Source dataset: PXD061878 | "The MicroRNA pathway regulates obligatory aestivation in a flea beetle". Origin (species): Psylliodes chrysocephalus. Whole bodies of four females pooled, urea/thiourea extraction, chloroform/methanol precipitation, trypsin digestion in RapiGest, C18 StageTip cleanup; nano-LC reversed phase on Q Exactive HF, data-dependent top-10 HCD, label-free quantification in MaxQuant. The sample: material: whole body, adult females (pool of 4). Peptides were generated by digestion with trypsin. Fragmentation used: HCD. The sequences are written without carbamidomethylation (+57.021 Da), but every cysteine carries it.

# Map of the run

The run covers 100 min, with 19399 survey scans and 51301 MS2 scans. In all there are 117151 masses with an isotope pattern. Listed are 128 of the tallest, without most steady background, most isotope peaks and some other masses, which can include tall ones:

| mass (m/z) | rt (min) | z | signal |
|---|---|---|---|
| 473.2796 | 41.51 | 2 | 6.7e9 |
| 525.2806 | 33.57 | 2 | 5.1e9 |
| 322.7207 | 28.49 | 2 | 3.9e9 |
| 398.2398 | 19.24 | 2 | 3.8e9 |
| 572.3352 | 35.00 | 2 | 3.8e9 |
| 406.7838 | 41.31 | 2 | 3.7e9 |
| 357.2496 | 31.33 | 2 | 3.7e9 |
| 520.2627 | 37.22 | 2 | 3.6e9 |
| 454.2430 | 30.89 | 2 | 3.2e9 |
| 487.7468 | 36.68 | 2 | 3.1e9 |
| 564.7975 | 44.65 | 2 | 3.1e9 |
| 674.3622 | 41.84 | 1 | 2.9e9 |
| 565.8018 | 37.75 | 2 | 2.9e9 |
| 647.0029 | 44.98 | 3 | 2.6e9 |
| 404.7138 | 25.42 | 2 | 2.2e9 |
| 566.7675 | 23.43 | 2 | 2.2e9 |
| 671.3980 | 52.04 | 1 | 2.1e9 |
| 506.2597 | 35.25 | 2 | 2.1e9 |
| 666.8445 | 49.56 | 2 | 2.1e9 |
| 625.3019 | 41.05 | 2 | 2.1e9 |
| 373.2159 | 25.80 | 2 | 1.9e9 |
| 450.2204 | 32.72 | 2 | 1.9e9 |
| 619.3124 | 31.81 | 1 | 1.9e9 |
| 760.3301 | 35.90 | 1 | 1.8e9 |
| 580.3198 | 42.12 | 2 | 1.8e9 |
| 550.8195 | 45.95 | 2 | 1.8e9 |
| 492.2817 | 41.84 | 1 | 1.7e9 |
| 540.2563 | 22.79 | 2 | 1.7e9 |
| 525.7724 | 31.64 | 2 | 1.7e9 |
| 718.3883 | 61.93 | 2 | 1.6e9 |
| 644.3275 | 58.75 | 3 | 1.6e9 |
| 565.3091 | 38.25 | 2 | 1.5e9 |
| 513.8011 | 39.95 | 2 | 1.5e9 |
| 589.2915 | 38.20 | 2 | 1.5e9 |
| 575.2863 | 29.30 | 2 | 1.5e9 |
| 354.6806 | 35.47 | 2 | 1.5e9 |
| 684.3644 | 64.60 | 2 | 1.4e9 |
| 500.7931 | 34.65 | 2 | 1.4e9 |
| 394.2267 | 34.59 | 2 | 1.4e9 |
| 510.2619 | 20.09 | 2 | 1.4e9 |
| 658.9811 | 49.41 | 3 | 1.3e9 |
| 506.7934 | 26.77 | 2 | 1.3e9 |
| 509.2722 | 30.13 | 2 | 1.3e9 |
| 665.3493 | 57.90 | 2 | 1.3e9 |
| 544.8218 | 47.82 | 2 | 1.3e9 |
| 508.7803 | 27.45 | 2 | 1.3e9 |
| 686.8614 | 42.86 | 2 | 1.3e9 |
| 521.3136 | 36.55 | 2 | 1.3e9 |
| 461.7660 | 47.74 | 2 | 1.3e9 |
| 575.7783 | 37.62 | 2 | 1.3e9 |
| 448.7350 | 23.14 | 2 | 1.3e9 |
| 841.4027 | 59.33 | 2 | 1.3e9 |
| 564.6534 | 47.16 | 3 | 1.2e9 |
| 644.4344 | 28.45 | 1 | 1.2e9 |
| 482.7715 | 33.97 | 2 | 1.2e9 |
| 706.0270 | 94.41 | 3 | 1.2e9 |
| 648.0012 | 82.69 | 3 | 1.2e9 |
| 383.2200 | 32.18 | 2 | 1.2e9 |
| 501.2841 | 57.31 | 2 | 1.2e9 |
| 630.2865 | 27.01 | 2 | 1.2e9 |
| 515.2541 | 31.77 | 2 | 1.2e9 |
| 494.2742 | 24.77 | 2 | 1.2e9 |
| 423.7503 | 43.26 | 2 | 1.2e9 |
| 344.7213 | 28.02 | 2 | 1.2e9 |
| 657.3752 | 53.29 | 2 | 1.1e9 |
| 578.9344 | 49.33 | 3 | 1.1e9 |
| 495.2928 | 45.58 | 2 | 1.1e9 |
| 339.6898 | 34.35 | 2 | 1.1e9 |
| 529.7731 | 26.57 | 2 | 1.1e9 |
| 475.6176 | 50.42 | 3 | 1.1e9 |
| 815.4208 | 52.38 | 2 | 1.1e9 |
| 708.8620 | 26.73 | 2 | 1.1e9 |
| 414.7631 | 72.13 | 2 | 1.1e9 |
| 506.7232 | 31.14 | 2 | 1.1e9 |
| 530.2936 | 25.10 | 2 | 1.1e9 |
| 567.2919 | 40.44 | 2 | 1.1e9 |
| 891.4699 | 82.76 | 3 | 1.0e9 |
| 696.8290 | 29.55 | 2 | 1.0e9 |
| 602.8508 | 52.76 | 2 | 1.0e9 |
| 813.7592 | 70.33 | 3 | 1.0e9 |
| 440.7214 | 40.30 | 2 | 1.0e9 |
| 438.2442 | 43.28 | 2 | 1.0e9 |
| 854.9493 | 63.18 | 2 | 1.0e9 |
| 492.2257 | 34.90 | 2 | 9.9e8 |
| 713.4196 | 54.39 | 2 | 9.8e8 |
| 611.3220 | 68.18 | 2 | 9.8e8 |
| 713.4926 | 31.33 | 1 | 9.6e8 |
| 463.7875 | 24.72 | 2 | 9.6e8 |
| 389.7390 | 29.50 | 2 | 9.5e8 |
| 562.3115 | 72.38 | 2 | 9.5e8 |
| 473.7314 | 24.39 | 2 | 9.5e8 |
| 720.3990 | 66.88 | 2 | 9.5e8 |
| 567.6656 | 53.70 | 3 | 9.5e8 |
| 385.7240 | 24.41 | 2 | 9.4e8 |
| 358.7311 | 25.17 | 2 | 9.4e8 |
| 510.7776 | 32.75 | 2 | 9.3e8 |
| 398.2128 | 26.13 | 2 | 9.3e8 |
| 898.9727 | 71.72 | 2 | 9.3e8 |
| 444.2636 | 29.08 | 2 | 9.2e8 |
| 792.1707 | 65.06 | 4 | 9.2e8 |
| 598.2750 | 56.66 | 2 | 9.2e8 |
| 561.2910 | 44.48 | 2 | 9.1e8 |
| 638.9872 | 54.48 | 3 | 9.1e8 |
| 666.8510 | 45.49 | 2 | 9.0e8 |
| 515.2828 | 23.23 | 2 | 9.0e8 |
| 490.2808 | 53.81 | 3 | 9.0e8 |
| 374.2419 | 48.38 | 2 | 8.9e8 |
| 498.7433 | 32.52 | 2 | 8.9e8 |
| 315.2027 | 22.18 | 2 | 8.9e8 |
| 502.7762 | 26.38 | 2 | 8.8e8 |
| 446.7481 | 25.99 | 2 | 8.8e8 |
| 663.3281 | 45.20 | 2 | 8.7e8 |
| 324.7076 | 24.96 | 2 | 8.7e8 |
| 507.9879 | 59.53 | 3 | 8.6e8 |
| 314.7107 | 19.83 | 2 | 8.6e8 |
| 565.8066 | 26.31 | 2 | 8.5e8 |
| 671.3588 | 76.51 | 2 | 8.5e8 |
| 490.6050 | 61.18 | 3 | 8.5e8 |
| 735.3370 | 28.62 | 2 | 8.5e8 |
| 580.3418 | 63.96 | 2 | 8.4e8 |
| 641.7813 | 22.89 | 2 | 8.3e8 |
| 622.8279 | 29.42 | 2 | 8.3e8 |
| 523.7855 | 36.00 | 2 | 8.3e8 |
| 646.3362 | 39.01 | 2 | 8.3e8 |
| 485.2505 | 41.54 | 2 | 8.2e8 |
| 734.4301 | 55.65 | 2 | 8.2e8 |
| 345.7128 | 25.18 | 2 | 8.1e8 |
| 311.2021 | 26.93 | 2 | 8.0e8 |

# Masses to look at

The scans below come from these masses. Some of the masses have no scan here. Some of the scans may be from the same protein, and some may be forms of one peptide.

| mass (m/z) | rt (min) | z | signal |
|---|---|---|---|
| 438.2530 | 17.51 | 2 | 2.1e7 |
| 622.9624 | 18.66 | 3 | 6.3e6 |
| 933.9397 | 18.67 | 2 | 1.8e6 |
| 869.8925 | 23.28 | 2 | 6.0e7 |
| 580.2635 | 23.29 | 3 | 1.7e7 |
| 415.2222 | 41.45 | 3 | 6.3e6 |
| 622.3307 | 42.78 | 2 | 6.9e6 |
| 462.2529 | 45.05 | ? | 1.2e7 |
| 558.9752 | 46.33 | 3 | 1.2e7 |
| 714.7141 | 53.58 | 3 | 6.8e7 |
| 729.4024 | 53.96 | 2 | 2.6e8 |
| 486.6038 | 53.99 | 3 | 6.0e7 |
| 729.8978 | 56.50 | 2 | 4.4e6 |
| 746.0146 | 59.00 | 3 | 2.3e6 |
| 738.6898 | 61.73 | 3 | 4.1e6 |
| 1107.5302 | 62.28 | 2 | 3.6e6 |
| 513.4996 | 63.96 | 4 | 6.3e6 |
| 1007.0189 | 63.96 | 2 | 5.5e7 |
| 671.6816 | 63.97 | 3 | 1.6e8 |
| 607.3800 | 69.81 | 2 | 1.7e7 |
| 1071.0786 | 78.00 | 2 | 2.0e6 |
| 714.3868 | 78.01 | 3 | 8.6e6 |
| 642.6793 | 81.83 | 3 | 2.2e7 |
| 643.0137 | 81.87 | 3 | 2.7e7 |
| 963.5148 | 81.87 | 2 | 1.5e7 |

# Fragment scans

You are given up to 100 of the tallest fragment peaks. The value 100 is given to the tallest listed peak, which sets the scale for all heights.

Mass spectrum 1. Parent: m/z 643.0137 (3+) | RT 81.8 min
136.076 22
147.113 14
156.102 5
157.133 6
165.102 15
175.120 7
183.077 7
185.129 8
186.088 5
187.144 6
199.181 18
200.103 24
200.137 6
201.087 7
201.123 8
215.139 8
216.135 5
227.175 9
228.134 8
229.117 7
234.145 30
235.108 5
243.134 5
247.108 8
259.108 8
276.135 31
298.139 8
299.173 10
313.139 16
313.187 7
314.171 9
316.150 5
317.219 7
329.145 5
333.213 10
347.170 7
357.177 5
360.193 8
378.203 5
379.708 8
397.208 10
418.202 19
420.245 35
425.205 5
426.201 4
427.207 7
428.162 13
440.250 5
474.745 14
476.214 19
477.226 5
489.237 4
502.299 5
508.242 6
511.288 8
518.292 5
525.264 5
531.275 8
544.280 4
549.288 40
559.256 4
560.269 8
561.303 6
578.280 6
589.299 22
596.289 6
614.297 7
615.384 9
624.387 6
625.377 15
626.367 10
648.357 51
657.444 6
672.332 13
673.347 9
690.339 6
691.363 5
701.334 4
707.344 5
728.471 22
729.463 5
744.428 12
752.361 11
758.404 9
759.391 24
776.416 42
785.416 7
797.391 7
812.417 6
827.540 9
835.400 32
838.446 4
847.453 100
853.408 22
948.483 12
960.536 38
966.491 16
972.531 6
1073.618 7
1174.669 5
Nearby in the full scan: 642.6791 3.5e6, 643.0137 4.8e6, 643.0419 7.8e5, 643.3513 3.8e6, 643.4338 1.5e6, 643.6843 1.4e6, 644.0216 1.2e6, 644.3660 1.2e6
What it could be:
1. FQAEIYTLIAQVESVSK picked at isotope +1 99%
Assigned peaks:
136.076	immonium Y
147.113	y1
157.133	internal IA-CO
183.077	internal AE-H2O
185.129	internal IA
187.144	internal TL-CO
199.181	internal LI-CO
200.103	internal QA
201.087	internal AE
201.123	internal VE-CO
215.139	internal TL
216.135	y2-H2O
227.175	internal LI
228.134	internal QV
229.117	internal VE
234.145	y2
243.134	internal EI
259.108	b2-NH3
276.135	b2
298.139	internal VES-H2O
299.173	internal AQV
313.187	internal IAQ
314.171	internal AEI
316.150	internal VES
329.145	internal QAE
333.213	y3
347.170	b3
357.177	internal QVE
360.193	internal IYT-H2O
378.203	internal IYT
379.708	y7-H2O^2+
420.245	y4
476.214	b4
531.275	y5-H2O
549.288	y5
561.303	a5
589.299	b5
648.357	y6
752.361	b6
758.404	y7-H2O
759.391	y7-NH3
776.416	y7
835.400	b7-H2O
847.453	y8
853.408	b7
948.483	b8-H2O
960.536	y9
966.491	b8
1073.618	y10
1174.669	y11

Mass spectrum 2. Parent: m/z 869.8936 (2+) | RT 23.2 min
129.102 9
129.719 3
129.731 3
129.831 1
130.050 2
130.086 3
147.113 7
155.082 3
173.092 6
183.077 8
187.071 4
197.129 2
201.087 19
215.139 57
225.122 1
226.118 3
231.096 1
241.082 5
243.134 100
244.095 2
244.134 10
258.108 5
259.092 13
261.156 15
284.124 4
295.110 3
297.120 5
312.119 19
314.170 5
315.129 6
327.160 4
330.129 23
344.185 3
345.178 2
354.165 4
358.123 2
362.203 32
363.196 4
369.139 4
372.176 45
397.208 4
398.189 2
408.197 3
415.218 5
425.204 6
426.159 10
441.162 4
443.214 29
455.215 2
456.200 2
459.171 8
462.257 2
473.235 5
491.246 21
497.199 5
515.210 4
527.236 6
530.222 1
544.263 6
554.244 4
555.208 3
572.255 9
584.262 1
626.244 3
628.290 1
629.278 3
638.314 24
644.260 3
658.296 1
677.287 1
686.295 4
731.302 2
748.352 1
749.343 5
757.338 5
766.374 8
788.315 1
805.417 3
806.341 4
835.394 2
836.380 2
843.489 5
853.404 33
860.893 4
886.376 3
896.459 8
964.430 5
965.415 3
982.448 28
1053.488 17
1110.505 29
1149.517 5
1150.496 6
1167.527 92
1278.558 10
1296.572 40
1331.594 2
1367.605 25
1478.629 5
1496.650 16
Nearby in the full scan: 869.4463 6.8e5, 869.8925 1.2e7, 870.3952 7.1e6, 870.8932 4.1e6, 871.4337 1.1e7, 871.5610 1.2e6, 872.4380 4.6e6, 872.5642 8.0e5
What it could be:
1. LEEAEGGAESQFETNK 99%
Assigned peaks:
129.102	y1-H2O
130.086	y1-NH3
147.113	y1
173.092	internal EA-CO
183.077	internal EA-H2O
187.071	internal EG
201.087	internal EA
215.139	a2
225.122	b2-H2O
231.096	internal ET
241.082	internal EE-H2O
243.134	b2
244.095	internal EGG
258.108	internal AEG
259.092	internal EE
261.156	y2
312.119	internal EEA-H2O
315.129	internal AEGG
330.129	internal EEA
344.185	a3
345.178	y3-NH3
354.165	b3-H2O
362.203	y3
372.176	b3
415.218	a4
425.204	b4-H2O
443.214	b4
459.171	internal EEAE
473.235	y4-H2O
491.246	y4
544.263	a5
554.244	b5-H2O
572.255	b5
584.262	y11^2+
629.278	b6
638.314	y5
686.295	b7
749.343	y6-NH3
757.338	b8
766.374	y6
835.394	y7-H2O
836.380	y7-NH3
853.404	y7
860.893	p-H2O^2+
886.376	b9
964.430	y8-H2O
965.415	y8-NH3
982.448	y8
1053.488	y9
1110.505	y10
1149.517	y11-H2O
1150.496	y11-NH3
1167.527	y11
1278.558	y12-H2O
1296.572	y12
1367.605	y13
1478.629	b14
1496.650	y14

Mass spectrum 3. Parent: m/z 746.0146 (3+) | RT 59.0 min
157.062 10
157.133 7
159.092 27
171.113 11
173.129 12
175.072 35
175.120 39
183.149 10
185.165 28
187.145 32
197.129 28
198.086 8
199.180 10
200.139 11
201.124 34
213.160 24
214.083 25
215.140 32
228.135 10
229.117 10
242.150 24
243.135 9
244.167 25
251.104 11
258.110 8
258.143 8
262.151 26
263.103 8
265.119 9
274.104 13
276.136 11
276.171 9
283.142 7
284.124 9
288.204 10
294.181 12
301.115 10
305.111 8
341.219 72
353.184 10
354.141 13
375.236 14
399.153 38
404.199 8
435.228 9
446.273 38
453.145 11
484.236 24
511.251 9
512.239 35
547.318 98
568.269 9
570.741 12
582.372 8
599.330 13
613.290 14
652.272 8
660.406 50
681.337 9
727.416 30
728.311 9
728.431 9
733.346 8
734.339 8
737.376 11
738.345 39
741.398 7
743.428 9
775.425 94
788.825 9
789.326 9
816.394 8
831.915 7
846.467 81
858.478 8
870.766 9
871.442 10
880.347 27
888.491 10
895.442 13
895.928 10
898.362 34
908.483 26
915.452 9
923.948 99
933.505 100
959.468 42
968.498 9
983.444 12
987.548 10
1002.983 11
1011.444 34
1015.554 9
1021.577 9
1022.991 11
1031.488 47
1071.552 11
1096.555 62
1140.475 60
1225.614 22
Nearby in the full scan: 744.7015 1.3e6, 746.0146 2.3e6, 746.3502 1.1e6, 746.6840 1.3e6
What it could be:
1. SSGSAGGADVSIEYSADLTALSR + a sodium ion in place of a proton (+21.982 Da) (site open) 90%
Assigned peaks:
157.062	b2-H2O
173.129	internal SI-CO
175.072	b2
175.120	y1
187.145	internal LT-CO
197.129	internal LT-H2O
201.124	internal SI
214.083	b3-H2O
215.140	internal LT
229.117	internal DL
243.135	internal IE
251.104	internal YS
262.151	y2
274.104	internal SAD
301.115	b4-H2O
375.236	y3
446.273	y4
547.318	y5
660.406	y6
775.425	y7
846.467	y8
880.347	b11-H2O
895.442	y17^2+
898.362	b11
923.948	y18^2+
933.505	y9
959.468	y19^2+
983.444	a12
1002.983	y20^2+
1011.444	b12
1022.991	y21-NH3^2+
1031.488	y21^2+
1096.555	y10
1140.475	b13
1225.614	y11

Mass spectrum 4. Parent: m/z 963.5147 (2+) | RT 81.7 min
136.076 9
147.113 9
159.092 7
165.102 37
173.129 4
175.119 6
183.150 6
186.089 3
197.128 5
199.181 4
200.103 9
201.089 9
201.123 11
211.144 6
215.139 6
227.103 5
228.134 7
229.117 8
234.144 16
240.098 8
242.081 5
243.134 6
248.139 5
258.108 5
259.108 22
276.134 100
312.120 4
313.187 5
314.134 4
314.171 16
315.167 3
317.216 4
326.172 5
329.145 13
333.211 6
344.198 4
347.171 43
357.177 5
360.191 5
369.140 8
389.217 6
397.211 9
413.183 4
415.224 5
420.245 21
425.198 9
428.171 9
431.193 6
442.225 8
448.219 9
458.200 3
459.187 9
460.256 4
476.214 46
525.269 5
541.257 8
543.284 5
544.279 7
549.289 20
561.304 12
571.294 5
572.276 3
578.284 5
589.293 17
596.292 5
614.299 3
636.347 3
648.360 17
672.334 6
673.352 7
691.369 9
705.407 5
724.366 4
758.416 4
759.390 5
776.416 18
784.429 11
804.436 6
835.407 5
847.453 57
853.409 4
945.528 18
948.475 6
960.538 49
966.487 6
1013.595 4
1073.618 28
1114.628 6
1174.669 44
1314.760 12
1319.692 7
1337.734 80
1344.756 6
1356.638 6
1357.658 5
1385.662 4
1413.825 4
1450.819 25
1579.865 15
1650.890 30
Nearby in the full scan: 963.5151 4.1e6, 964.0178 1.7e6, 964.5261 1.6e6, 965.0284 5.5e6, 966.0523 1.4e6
What it could be:
1. FQAEIYTLIAQVESVSK 99%
Assigned peaks:
136.076	immonium Y
147.113	y1
197.128	internal TL-H2O
200.103	internal QA
201.089	internal AE
201.123	internal VE-CO
215.139	internal TL
228.134	internal QV
229.117	internal VE
234.144	y2
243.134	internal EI
248.139	a2
259.108	b2-NH3
276.134	b2
313.187	internal IAQ
314.171	internal AEI
329.145	internal QAE
333.211	y3
347.171	b3
357.177	internal QVE
415.224	y8-H2O^2+
420.245	y4
448.219	a4
458.200	b4-H2O
459.187	b4-NH3
476.214	b4
549.289	y5
561.304	a5
572.276	b5-NH3
589.293	b5
648.360	y6
759.390	y7-NH3
776.416	y7
835.407	b7-H2O
847.453	y8
853.409	b7
948.475	b8-H2O
960.538	y9
966.487	b8
1073.618	y10
1174.669	y11
1337.734	y12
1450.819	y13
1579.865	y14
1650.890	y15

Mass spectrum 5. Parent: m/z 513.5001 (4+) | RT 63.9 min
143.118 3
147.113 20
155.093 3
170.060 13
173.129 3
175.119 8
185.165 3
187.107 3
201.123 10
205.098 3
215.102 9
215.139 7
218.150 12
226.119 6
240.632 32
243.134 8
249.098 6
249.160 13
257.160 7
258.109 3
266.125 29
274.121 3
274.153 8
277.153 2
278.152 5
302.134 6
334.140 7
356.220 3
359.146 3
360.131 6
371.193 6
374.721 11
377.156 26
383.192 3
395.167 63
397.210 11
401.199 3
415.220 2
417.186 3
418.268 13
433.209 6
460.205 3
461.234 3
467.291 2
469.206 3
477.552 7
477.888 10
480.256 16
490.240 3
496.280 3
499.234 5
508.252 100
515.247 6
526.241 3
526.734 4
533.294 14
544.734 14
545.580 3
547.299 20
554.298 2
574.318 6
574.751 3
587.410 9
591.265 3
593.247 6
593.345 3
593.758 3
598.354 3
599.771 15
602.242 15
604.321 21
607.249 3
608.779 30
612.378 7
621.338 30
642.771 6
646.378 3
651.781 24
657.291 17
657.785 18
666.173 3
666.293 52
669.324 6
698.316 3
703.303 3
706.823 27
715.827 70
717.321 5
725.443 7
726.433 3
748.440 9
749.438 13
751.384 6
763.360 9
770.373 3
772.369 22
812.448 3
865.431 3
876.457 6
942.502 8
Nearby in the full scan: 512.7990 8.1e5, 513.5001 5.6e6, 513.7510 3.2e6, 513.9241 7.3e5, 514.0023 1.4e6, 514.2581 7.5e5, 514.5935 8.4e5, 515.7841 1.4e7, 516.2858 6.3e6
What it could be:
1. HQEIIVDFQEQIDSLAK, carrying a calcium ion in place of two protons (+37.947 Da) at an undetermined site 90%
Assigned peaks:
147.113	y1
187.107	internal VD-CO
201.123	y2-NH3
215.102	internal VD
215.139	internal EI-CO
218.150	y2
243.134	internal EI
249.098	b2-NH3
258.109	internal QE
266.125	b2
356.220	internal EII
371.193	internal QEI
377.156	b3-H2O
395.167	b3
418.268	y4
480.256	a4
490.240	b4-H2O
508.252	b4
526.241	y9-H2O^2+
526.734	y9-NH3^2+
533.294	y5
593.345	a5
599.771	y10-H2O^2+
608.779	y10^2+
621.338	b5
646.378	y6
657.291	y11-H2O^2+
657.785	y11-NH3^2+
666.293	y11^2+
703.303	b11^2+
706.823	y12-H2O^2+
715.827	y12^2+
763.360	y13-H2O^2+
772.369	y13^2+

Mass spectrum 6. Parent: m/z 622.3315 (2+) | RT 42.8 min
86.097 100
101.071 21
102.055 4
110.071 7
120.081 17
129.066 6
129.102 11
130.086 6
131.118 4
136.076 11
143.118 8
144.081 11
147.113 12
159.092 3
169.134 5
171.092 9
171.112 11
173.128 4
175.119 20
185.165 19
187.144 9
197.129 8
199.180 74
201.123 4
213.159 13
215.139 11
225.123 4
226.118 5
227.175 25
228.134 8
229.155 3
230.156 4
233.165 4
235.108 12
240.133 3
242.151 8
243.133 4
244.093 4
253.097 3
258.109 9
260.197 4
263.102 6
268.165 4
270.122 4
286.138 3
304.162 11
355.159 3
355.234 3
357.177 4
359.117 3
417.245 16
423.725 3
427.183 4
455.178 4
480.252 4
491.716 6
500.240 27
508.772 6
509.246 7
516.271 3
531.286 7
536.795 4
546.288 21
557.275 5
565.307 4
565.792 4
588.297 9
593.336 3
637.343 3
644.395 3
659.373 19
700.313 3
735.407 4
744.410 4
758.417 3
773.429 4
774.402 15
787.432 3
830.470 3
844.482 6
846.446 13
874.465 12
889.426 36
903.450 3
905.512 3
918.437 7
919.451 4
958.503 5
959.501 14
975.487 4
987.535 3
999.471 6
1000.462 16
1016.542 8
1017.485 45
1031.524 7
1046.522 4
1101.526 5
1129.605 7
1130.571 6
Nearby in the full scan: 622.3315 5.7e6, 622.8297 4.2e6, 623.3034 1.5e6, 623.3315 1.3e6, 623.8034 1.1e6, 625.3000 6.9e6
What it could be:
1. LLQDDLEIER 99%
Assigned peaks:
86.097	immonium L/I
101.071	immonium Q
102.055	immonium E
175.119	y1
199.180	a2
215.139	internal LE-CO
225.123	internal LE-H2O
227.175	b2
242.151	internal LQ
243.133	internal LE
244.093	internal QD
304.162	y2
355.234	b3
357.177	internal LQD
359.117	internal QDD
417.245	y3
500.240	y8-H2O^2+
509.246	y8^2+
546.288	y4
557.275	y9-NH3^2+
565.792	y9^2+
659.373	y5
774.402	y6
889.426	y7
999.471	y8-H2O
1000.462	y8-NH3
1017.485	y8
1130.571	y9

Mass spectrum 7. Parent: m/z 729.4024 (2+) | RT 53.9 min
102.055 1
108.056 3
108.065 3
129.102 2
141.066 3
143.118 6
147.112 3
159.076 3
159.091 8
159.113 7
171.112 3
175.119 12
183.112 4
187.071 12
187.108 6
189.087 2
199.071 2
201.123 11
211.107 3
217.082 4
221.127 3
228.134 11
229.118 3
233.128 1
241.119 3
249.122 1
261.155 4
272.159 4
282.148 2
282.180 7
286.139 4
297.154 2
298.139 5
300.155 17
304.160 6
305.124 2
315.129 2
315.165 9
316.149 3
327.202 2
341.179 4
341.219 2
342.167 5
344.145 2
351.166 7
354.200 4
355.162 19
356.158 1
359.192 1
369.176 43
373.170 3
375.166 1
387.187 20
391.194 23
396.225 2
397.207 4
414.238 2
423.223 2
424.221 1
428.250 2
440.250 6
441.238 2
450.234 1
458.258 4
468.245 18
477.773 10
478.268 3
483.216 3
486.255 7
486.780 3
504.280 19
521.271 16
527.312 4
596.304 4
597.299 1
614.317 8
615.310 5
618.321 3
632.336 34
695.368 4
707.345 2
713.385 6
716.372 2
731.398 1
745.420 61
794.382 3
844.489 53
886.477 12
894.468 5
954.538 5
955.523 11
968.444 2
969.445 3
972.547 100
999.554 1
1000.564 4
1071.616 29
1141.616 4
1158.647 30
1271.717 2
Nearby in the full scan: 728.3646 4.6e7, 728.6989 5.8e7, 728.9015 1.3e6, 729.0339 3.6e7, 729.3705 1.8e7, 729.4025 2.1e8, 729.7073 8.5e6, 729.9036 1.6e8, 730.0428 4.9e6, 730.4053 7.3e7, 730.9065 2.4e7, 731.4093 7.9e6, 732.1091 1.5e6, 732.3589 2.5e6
What it could be:
1. ADLSVQVIQLSER 99%
Assigned peaks:
102.055	immonium E
159.076	a2
159.113	internal SV-CO
175.119	y1
183.112	internal LS-H2O
187.071	b2
187.108	internal SV
189.087	internal SE-CO
199.071	internal SE-H2O
201.123	internal LS
217.082	internal SE
228.134	internal VQ
229.118	internal DL
272.159	a3
282.148	b3-H2O
297.154	internal SVQ-H2O
298.139	internal DLS-H2O
300.155	b3
304.160	y2
315.165	internal SVQ
316.149	internal DLS
327.202	internal VQV
341.219	internal QVI
359.192	a4
369.176	b4-H2O
387.187	b4
391.194	y3
414.238	y7-NH3^2+
428.250	internal LSVQ
458.258	a5
468.245	b5-H2O
477.773	y8-H2O^2+
478.268	y8-NH3^2+
486.255	b5
486.780	y8^2+
504.280	y4
527.312	y9-H2O^2+
596.304	b6-H2O
614.317	b6
615.310	y5-NH3
632.336	y5
695.368	b7-H2O
713.385	b7
745.420	y6
844.489	y7
955.523	y8-NH3
972.547	y8
1071.616	y9
1141.616	y10-NH3
1158.647	y10

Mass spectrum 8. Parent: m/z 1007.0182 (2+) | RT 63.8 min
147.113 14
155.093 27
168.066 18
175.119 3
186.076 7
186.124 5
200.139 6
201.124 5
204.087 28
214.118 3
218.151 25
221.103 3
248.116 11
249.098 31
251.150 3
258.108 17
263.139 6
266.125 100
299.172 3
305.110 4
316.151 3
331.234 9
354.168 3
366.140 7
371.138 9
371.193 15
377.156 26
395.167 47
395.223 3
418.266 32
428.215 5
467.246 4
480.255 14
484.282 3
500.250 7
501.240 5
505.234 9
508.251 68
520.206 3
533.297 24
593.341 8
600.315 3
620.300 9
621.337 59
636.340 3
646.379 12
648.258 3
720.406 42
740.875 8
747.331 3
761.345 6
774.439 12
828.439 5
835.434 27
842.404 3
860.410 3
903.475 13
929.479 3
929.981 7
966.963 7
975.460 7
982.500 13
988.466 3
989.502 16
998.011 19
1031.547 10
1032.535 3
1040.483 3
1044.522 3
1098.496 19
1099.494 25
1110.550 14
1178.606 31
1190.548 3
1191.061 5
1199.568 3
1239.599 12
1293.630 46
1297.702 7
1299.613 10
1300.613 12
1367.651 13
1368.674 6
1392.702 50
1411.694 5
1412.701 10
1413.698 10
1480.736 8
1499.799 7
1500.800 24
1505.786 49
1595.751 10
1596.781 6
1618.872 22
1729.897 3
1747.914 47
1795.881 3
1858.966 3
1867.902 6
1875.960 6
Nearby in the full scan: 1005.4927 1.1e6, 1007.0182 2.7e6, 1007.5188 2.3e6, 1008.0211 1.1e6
Against scan 5, the neutral mass is about 37.95 Da lighter. The peaks in common include scan 5's b3, b4, b5, y1, y2, y4, y5 and y6.
What it could be:
1. HQEIIVDFQEQIDSLAK 99%
Assigned peaks:
147.113	y1
200.139	y2-H2O
201.124	y2-NH3
218.151	y2
248.116	b2-H2O
249.098	b2-NH3
258.108	internal QE
266.125	b2
316.151	internal IDS
331.234	y3
371.193	internal QEI
377.156	b3-H2O
395.167	b3
418.266	y4
480.255	a4
508.251	b4
520.206	internal DFQE
533.297	y5
593.341	a5
620.300	b10^2+
621.337	b5
646.379	y6
720.406	b6
740.875	b12^2+
774.439	y7
835.434	b7
903.475	y8
929.479	y16-H2O^2+
929.981	y16-NH3^2+
982.500	b8
998.011	p-H2O^2+
1031.547	y9
1110.550	b9
1178.606	y10
1239.599	b10
1293.630	y11
1367.651	b11
1392.702	y12
1480.736	b12
1505.786	y13
1595.751	b13
1618.872	y14
1729.897	y15-H2O
1747.914	y15
1795.881	b15
1858.966	y16-NH3
1875.960	y16

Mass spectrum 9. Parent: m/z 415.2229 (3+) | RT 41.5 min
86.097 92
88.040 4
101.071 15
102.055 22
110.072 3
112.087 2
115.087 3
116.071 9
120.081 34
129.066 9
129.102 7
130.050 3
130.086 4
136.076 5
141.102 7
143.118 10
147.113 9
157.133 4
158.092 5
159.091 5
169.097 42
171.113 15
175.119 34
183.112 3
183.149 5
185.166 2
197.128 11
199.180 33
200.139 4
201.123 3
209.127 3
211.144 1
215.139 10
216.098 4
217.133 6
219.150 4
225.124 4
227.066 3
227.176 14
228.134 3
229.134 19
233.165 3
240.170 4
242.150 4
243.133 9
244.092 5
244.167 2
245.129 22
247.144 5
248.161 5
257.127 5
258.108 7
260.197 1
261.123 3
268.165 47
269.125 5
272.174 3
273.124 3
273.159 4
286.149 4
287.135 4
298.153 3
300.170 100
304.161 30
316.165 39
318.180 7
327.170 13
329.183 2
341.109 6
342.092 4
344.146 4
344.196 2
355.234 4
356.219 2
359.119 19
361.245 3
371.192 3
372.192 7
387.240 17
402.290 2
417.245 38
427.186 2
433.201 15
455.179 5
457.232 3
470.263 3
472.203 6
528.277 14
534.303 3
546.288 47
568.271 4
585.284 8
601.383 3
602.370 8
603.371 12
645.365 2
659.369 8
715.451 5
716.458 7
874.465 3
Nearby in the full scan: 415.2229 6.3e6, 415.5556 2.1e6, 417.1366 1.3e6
The same neutral mass as scan 6, in a different charge state. Shared peaks include scan 6's b2, b3, y1, y2, y3, y4 and y5.
What it could be:
1. LLQDDLEIER 99%
Assigned peaks:
86.097	immonium L/I
88.040	immonium D
101.071	immonium Q
102.055	immonium E
112.087	immonium R-NH3
158.092	y1-NH3
175.119	y1
199.180	a2
209.127	y3^2+
227.176	b2
286.149	y2-H2O
287.135	y2-NH3
304.161	y2
344.146	internal DDL
355.234	b3
356.219	internal LEI
359.119	internal QDD
417.245	y3
470.263	b4
472.203	internal LQDD
528.277	y4-H2O
546.288	y4
585.284	b5
659.369	y5
Apparently also in the isolation window: GAEISQILEER, charge 3, m/z 415.55; its peaks: b2 129.066, b3 258.108, b4 371.192, y3 433.201, y7 874.465

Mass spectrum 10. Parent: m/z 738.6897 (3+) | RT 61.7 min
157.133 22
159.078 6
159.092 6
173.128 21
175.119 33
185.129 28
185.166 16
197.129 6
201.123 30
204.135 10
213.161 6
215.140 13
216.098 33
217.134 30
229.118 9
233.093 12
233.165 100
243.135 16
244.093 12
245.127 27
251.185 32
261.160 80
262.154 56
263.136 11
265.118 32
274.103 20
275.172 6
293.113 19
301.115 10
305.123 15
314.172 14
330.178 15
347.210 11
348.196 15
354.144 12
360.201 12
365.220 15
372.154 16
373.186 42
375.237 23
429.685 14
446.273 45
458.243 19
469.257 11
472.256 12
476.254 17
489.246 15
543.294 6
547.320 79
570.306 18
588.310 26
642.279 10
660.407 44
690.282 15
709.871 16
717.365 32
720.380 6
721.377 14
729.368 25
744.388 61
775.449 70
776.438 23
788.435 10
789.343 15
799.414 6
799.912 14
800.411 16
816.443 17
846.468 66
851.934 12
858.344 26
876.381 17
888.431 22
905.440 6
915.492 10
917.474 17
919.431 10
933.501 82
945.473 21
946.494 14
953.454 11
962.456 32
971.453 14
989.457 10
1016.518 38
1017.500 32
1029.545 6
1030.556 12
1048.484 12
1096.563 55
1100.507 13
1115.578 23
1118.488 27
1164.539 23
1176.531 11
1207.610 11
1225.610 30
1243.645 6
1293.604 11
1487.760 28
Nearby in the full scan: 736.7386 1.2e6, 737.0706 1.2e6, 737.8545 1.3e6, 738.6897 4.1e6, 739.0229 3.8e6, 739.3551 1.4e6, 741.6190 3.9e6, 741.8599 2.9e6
Compared with scan 3, the neutral mass is about 21.97 Da lighter. The peaks in common include scan 3's y3, y4, y5, y6, y8, y9, y10 and y11. Moved by the same mass: that scan's b11 to 876.381, b12 to 989.457, b13 to 1118.488.
What it could be:
1. SSGSAGGADVSIEYSADLTALSR 99%
Assigned peaks:
175.119	y1
216.098	internal GSA
244.093	internal GAD
245.127	y2-NH3
262.154	y2
274.103	internal SAD
301.115	b4-H2O
372.154	b5-H2O
375.237	y3
446.273	y4
458.243	y9-H2O^2+
547.320	y5
660.407	y6
690.282	b9
789.343	b10
846.468	y8
876.381	b11
915.492	y9-H2O
933.501	y9
971.453	b12-H2O
989.457	b12
1096.563	y10
1100.507	b13-H2O
1118.488	b13
1207.610	y11-H2O
1225.610	y11

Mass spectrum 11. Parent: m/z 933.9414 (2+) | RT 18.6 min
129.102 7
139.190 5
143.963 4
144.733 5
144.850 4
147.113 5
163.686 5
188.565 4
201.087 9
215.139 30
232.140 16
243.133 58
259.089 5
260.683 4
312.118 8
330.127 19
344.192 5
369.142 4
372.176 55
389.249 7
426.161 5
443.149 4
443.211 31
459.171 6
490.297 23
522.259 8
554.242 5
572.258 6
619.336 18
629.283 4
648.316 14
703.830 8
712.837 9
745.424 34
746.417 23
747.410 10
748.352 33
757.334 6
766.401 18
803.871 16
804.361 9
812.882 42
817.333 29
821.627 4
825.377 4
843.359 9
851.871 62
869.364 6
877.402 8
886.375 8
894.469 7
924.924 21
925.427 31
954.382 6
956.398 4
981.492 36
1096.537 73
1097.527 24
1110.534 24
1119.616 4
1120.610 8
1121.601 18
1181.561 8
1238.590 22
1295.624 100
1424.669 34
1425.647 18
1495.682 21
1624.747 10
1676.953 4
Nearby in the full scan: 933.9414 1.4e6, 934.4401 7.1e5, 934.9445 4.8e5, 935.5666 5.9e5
Relative to scan 2, this peptide measures about 128.10 Da heavier. The peaks in common include that scan's b2, b3, b4, b5, b6, b8, b9 and y1. Shifted by that mass: that scan's y2 to 389.249 (y3 here), y3 to 490.297 (y4 here), y4 to 619.336 (y5 here), y5 to 766.401 (y6 here), y6 to 894.469 (y7 here).
What it could be:
1. LEEAEGGAESQFETNKK 99%
Assigned peaks:
129.102	y1-H2O
147.113	y1
201.087	internal EA
215.139	a2
243.133	b2
259.089	internal EE
312.118	internal EEA-H2O
330.127	internal EEA
344.192	internal TNK
372.176	b3
389.249	y3
443.211	b4
459.171	internal EEAE
490.297	y4
554.242	b5-H2O
572.258	b5
619.336	y5
629.283	b6
648.316	y12^2+
703.830	y13-H2O^2+
712.837	y13^2+
748.352	y14^2+
757.334	b8
766.401	y6
803.871	y15-H2O^2+
804.361	y15-NH3^2+
812.882	y15^2+
851.871	b16-H2O^2+
877.402	y16^2+
886.375	b9
894.469	y7
924.924	p-H2O^2+
925.427	p-NH3^2+
981.492	y8
1110.534	y9
1181.561	y10
1238.590	y11
1295.624	y12
1424.669	y13
1495.682	y14
1624.747	y15

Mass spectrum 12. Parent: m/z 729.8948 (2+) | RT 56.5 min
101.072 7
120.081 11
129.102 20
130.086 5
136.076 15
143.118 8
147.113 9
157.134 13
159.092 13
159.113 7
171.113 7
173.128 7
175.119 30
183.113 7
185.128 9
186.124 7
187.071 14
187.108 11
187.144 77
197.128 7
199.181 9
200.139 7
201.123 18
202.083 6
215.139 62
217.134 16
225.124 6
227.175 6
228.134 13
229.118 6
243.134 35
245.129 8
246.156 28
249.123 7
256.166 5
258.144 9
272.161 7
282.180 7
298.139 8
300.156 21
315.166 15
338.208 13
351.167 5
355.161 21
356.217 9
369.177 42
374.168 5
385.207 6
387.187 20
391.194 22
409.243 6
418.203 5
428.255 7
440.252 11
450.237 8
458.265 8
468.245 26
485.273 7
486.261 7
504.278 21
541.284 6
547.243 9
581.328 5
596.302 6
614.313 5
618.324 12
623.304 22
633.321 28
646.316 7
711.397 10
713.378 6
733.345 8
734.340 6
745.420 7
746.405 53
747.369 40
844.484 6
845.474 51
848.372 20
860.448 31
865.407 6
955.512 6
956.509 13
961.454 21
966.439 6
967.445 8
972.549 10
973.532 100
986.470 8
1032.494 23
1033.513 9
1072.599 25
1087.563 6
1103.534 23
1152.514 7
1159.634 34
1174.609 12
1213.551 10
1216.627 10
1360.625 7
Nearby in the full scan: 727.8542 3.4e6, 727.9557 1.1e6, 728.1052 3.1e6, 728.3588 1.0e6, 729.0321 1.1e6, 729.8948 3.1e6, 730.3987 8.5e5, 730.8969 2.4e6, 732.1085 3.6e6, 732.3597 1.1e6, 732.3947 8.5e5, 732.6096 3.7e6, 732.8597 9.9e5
Relative to scan 7, the neutral mass is about 0.98 Da heavier. The peaks in common include scan 7's b3, b4, b5, b6, b7, y1, y3 and y4. Shifted by that mass: that scan's y5 to 633.321, y6 to 746.405, y7 to 845.474, y8 to 973.532, y9 to 1072.599.
What it could be:
1. ADLSVQVIQ(+0.98)LSER 99%
Assigned peaks:
101.072	immonium Q
175.119	y1
187.071	b2
272.161	a3
300.156	b3
315.166	internal SVQ
356.217	internal IQ(+0.98)L
369.177	b4-H2O
374.168	y3-NH3
387.187	b4
391.194	y3
468.245	b5-H2O
486.261	b5
504.278	y4
596.302	b6-H2O
614.313	b6
633.321	y5
713.378	b7
746.405	y6
845.474	y7
955.512	b9
956.509	y8-NH3
973.532	y8
1072.599	y9
1159.634	y10

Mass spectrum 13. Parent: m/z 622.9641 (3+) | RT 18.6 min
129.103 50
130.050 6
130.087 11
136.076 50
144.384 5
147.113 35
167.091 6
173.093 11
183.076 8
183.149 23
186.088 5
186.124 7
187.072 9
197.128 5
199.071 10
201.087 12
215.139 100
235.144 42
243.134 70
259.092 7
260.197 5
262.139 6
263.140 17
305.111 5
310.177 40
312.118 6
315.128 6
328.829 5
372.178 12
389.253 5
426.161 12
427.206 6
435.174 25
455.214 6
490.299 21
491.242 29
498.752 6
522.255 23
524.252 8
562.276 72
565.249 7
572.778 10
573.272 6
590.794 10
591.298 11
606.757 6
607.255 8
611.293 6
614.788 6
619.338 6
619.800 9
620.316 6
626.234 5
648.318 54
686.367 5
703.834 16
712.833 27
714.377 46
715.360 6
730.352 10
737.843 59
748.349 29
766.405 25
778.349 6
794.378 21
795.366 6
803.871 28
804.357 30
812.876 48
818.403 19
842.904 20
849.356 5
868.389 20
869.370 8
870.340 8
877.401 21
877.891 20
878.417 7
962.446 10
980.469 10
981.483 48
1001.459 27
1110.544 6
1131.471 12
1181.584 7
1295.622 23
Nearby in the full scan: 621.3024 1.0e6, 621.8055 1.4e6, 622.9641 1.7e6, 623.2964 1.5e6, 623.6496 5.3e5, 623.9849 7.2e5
The same neutral mass as scan 11, in a different charge state and at about the same time. Shared peaks include scan 11's y9, y10, y12, y12^2+, y13^2+, y14^2+, y15^2+ and y16^2+.
What it could be:
1. LEEAEGGAESQFETNKK 99%
Assigned peaks:
129.103	y1-H2O
130.087	y1-NH3
147.113	y1
173.093	internal EA-CO
183.076	internal EA-H2O
186.088	internal GGA
187.072	internal EG
201.087	internal EA
215.139	a2
243.134	b2
259.092	internal EE
310.177	y5^2+
315.128	internal AEGG
372.178	b3
389.253	y3
490.299	y4
591.298	y10^2+
611.293	y11-NH3^2+
619.338	y5
619.800	y11^2+
648.318	y12^2+
703.834	y13-H2O^2+
712.833	y13^2+
748.349	y14^2+
766.405	y6
803.871	y15-H2O^2+
804.357	y15-NH3^2+
812.876	y15^2+
868.389	y16-H2O^2+
877.401	y16^2+
981.483	y8
1110.544	y9
1181.584	y10
1295.622	y12

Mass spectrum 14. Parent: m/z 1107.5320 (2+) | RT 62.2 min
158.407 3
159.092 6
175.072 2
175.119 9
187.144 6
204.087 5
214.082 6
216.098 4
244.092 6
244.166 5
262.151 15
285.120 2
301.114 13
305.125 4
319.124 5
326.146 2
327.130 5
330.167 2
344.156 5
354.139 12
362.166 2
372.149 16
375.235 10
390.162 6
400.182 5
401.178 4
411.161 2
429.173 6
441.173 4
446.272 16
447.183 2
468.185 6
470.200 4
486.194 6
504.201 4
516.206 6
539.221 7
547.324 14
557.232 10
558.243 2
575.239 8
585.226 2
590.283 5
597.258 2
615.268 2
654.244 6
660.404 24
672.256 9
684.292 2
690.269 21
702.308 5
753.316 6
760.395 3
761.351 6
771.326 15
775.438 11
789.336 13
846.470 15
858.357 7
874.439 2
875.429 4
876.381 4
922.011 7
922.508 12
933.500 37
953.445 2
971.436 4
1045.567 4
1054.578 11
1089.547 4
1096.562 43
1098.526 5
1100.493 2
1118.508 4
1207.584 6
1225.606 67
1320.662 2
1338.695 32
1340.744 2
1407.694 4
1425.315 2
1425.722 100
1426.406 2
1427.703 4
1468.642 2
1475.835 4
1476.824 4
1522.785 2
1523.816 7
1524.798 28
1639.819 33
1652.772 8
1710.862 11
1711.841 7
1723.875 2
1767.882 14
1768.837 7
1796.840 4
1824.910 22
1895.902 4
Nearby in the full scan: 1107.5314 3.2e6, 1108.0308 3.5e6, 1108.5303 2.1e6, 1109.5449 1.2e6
The same neutral mass as scan 10, at another charge and at about the same time. Shared peaks include that scan's y3, y4, y5, y6, y8, y9, y10 and y11.
What it could be:
1. SSGSAGGADVSIEYSADLTALSR 99%
Assigned peaks:
175.072	b2
175.119	y1
214.082	b3-H2O
216.098	internal GSA
244.092	internal GAD
262.151	y2
301.114	b4-H2O
319.124	b4
330.167	internal SIE
362.166	a5
372.149	b5-H2O
375.235	y3
390.162	b5
429.173	b6-H2O
446.272	y4
447.183	b6
486.194	b7-H2O
504.201	b7
547.324	y5
557.232	b8-H2O
575.239	b8
660.404	y6
672.256	b9-H2O
690.269	b9
771.326	b10-H2O
775.438	y7
789.336	b10
846.470	y8
858.357	b11-H2O
875.429	y17-H2O^2+
933.500	y9
971.436	b12-H2O
1096.562	y10
1098.526	p-H2O^2+
1100.493	b13-H2O
1118.508	b13
1207.584	y11-H2O
1225.606	y11
1338.695	y12
1425.722	y13
1524.798	y14
1639.819	y15
1710.862	y16
1767.882	y17
1824.910	y18

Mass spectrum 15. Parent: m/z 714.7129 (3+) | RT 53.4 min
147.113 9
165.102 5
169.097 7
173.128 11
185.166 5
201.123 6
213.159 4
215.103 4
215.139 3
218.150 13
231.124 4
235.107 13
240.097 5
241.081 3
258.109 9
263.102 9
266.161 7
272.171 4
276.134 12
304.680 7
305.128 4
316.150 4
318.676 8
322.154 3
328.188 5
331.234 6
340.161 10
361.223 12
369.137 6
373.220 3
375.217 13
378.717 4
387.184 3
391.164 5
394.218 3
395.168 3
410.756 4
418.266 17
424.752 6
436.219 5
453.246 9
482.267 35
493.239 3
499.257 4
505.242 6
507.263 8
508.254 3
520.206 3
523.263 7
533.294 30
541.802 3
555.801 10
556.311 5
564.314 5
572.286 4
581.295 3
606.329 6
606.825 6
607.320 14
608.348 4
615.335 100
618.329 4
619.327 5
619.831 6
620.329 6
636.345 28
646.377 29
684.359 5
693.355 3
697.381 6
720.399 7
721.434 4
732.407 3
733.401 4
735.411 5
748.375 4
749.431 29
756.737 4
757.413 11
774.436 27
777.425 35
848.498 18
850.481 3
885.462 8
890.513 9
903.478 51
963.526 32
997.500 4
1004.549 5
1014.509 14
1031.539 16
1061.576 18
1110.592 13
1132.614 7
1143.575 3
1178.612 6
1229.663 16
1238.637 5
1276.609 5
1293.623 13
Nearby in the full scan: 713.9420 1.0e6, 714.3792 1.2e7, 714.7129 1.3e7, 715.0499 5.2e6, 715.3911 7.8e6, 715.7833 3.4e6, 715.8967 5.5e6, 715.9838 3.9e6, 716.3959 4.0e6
What it could be:
1. KHQEIIVDFQEQIDSLAK picked at isotope +1 99%
Assigned peaks:
147.113	y1
185.166	internal IV-CO
201.123	y2-NH3
213.159	internal IV
215.103	internal VD
218.150	y2
235.107	internal DF-CO
240.097	internal QE-H2O
258.109	internal QE
263.102	internal DF
266.161	b2
276.134	internal FQ
316.150	internal IDS
318.676	b5^2+
328.188	internal IVD
331.234	y3
375.217	b6^2+
378.717	y7-H2O^2+
391.164	internal DFQ
394.218	b3
395.168	internal HQE
418.266	y4
424.752	b7^2+
482.267	b8^2+
507.263	y9-H2O^2+
508.254	internal HQEI
520.206	internal DFQE
523.263	b4
533.294	y5
555.801	b9^2+
581.295	y10-NH3^2+
608.348	a5
618.329	b5-H2O
619.327	b5-H2O iso1
619.831	b10^2+
620.329	b10^2+ iso1
636.345	b5
646.377	y6
684.359	b11^2+
721.434	a6
732.407	b6-NH3
748.375	b12^2+
749.431	b6
757.413	y7-NH3
774.436	y7
848.498	b7
885.462	y8-H2O
903.478	y8
963.526	b8
1014.509	y9-NH3
1031.539	y9
1110.592	b9
1178.612	y10
1276.609	y11-NH3
1293.623	y11

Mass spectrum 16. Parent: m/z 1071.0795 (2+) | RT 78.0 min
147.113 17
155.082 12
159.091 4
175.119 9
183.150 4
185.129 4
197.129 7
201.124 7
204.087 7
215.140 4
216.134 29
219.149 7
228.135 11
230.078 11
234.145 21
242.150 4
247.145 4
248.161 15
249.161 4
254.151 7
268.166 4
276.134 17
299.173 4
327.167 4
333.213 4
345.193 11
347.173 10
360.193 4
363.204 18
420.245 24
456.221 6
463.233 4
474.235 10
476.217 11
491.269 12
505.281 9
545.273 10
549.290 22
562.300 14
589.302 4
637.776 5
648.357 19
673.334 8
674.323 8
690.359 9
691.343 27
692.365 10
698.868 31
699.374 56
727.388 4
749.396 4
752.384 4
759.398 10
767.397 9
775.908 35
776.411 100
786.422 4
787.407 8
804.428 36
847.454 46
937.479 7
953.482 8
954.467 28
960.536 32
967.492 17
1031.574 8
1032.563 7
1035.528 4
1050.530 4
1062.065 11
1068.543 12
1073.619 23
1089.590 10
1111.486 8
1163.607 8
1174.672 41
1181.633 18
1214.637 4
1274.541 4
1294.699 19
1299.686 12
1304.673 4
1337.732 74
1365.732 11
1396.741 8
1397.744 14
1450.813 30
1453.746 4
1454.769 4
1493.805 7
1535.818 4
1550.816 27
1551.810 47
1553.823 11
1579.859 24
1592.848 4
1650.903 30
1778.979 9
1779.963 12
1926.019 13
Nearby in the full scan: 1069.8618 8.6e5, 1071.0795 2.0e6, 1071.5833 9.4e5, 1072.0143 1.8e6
Against scan 4, this peptide measures about 215.13 Da heavier. The peaks in common include that scan's y8, y9, y10, y11, y12, y13, y14 and y15. Shifted by that mass: scan 4's b2 to 491.269 (b4 here), b3 to 562.300 (b5 here), b4 to 691.343 (b6 here), b5 to 804.428 (b7 here), b7 to 1068.543 (b9 here).
What it could be:
1. SKFQAEIYTLIAQVESVSK 99%
Assigned peaks:
147.113	y1
185.129	internal IA
197.129	internal TL-H2O
215.140	internal TL
216.134	b2
228.135	internal QV
234.145	y2
276.134	internal FQ
299.173	internal AQV
333.213	y3
345.193	b3-H2O
347.173	internal FQA
363.204	b3
420.245	y4
474.235	b4-NH3
476.217	internal FQAE
491.269	b4
545.273	b5-NH3
549.290	y5
562.300	b5
648.357	y6
673.334	b6-H2O
674.323	b6-NH3
691.343	b6
759.398	y7-NH3
776.411	y7
786.422	b7-H2O
787.407	b7-NH3
804.428	b7
847.454	y8
960.536	y9
967.492	b8
1050.530	b9-H2O
1062.065	p-H2O^2+
1068.543	b9
1073.619	y10
1163.607	b10-H2O
1174.672	y11
1181.633	b10
1294.699	b11
1337.732	y12
1365.732	b12
1450.813	y13
1493.805	b13
1579.859	y14
1592.848	b14
1650.903	y15
1778.979	y16
1926.019	y17
Apparently also in the isolation window: NDSGSASGSFTVYITGLPGPPNGPLETTEITK, charge 3, m/z 1069.86; its peaks: b2 230.078, y2 248.161, y12 1299.686, y13 1396.741, y14 1453.746, y15 1550.816

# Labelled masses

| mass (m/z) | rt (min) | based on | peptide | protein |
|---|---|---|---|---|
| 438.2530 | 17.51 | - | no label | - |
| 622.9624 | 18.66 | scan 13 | LEEAEGGAESQFETNKK | Paramyosin (A0A9P0GES1) |
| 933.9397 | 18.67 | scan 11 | LEEAEGGAESQFETNKK | Paramyosin (A0A9P0GES1) |
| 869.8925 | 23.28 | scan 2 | LEEAEGGAESQFETNK | Paramyosin (A0A9P0GES1) |
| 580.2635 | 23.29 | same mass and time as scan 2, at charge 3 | LEEAEGGAESQFETNK | Paramyosin (A0A9P0GES1) |
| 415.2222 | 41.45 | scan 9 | LLQDDLEIER | Paramyosin (A0A9P0GES1) |
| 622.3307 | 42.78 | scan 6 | LLQDDLEIER | Paramyosin (A0A9P0GES1) |
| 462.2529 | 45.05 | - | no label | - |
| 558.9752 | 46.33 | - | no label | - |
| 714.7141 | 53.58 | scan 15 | KHQEIIVDFQEQIDSLAK picked at isotope +1 | Paramyosin (A0A9P0GES1) |
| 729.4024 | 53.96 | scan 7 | ADLSVQVIQLSER | Paramyosin (A0A9P0GES1) |
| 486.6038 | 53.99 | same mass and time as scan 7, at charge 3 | ADLSVQVIQLSER | Paramyosin (A0A9P0GES1) |
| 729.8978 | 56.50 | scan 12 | ADLSVQVIQ(+0.98)LSER | Paramyosin (A0A9P0GES1) |
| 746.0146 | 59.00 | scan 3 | SSGSAGGADVSIEYSADLTALSR, carrying a sodium ion in place of a proton (+21.982 Da) at an undetermined site | Paramyosin (A0A9P0GES1) |
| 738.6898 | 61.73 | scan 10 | SSGSAGGADVSIEYSADLTALSR | Paramyosin (A0A9P0GES1) |
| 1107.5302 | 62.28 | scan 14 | SSGSAGGADVSIEYSADLTALSR | Paramyosin (A0A9P0GES1) |
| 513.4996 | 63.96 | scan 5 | HQEIIVDFQEQIDSLAK with a calcium ion in place of two protons (+37.947 Da); the site is not settled | Paramyosin (A0A9P0GES1) |
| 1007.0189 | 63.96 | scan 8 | HQEIIVDFQEQIDSLAK | Paramyosin (A0A9P0GES1) |
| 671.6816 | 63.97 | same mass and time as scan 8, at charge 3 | HQEIIVDFQEQIDSLAK | Paramyosin (A0A9P0GES1) |
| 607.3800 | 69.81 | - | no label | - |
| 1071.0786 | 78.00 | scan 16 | SKFQAEIYTLIAQVESVSK | Paramyosin (A0A9P0GES1) |
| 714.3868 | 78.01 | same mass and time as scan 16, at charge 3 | SKFQAEIYTLIAQVESVSK | Paramyosin (A0A9P0GES1) |
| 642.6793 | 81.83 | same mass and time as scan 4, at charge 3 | FQAEIYTLIAQVESVSK | Paramyosin (A0A9P0GES1) |
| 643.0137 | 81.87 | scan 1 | FQAEIYTLIAQVESVSK picked at isotope +1 | Paramyosin (A0A9P0GES1) |
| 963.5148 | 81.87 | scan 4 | FQAEIYTLIAQVESVSK | Paramyosin (A0A9P0GES1) |

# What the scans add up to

- Scans 1, 2, 3, 4, 5, 6, 7, 8, 9, 10, 11, 12, 13, 14, 15 and 16: 9 peptides of Paramyosin (PSYICH_LOCUS13448, A0A9P0GES1). These scans cover residues 16-38, 45-54, 65-94, 123-140 and 150-168 of its 878 residues.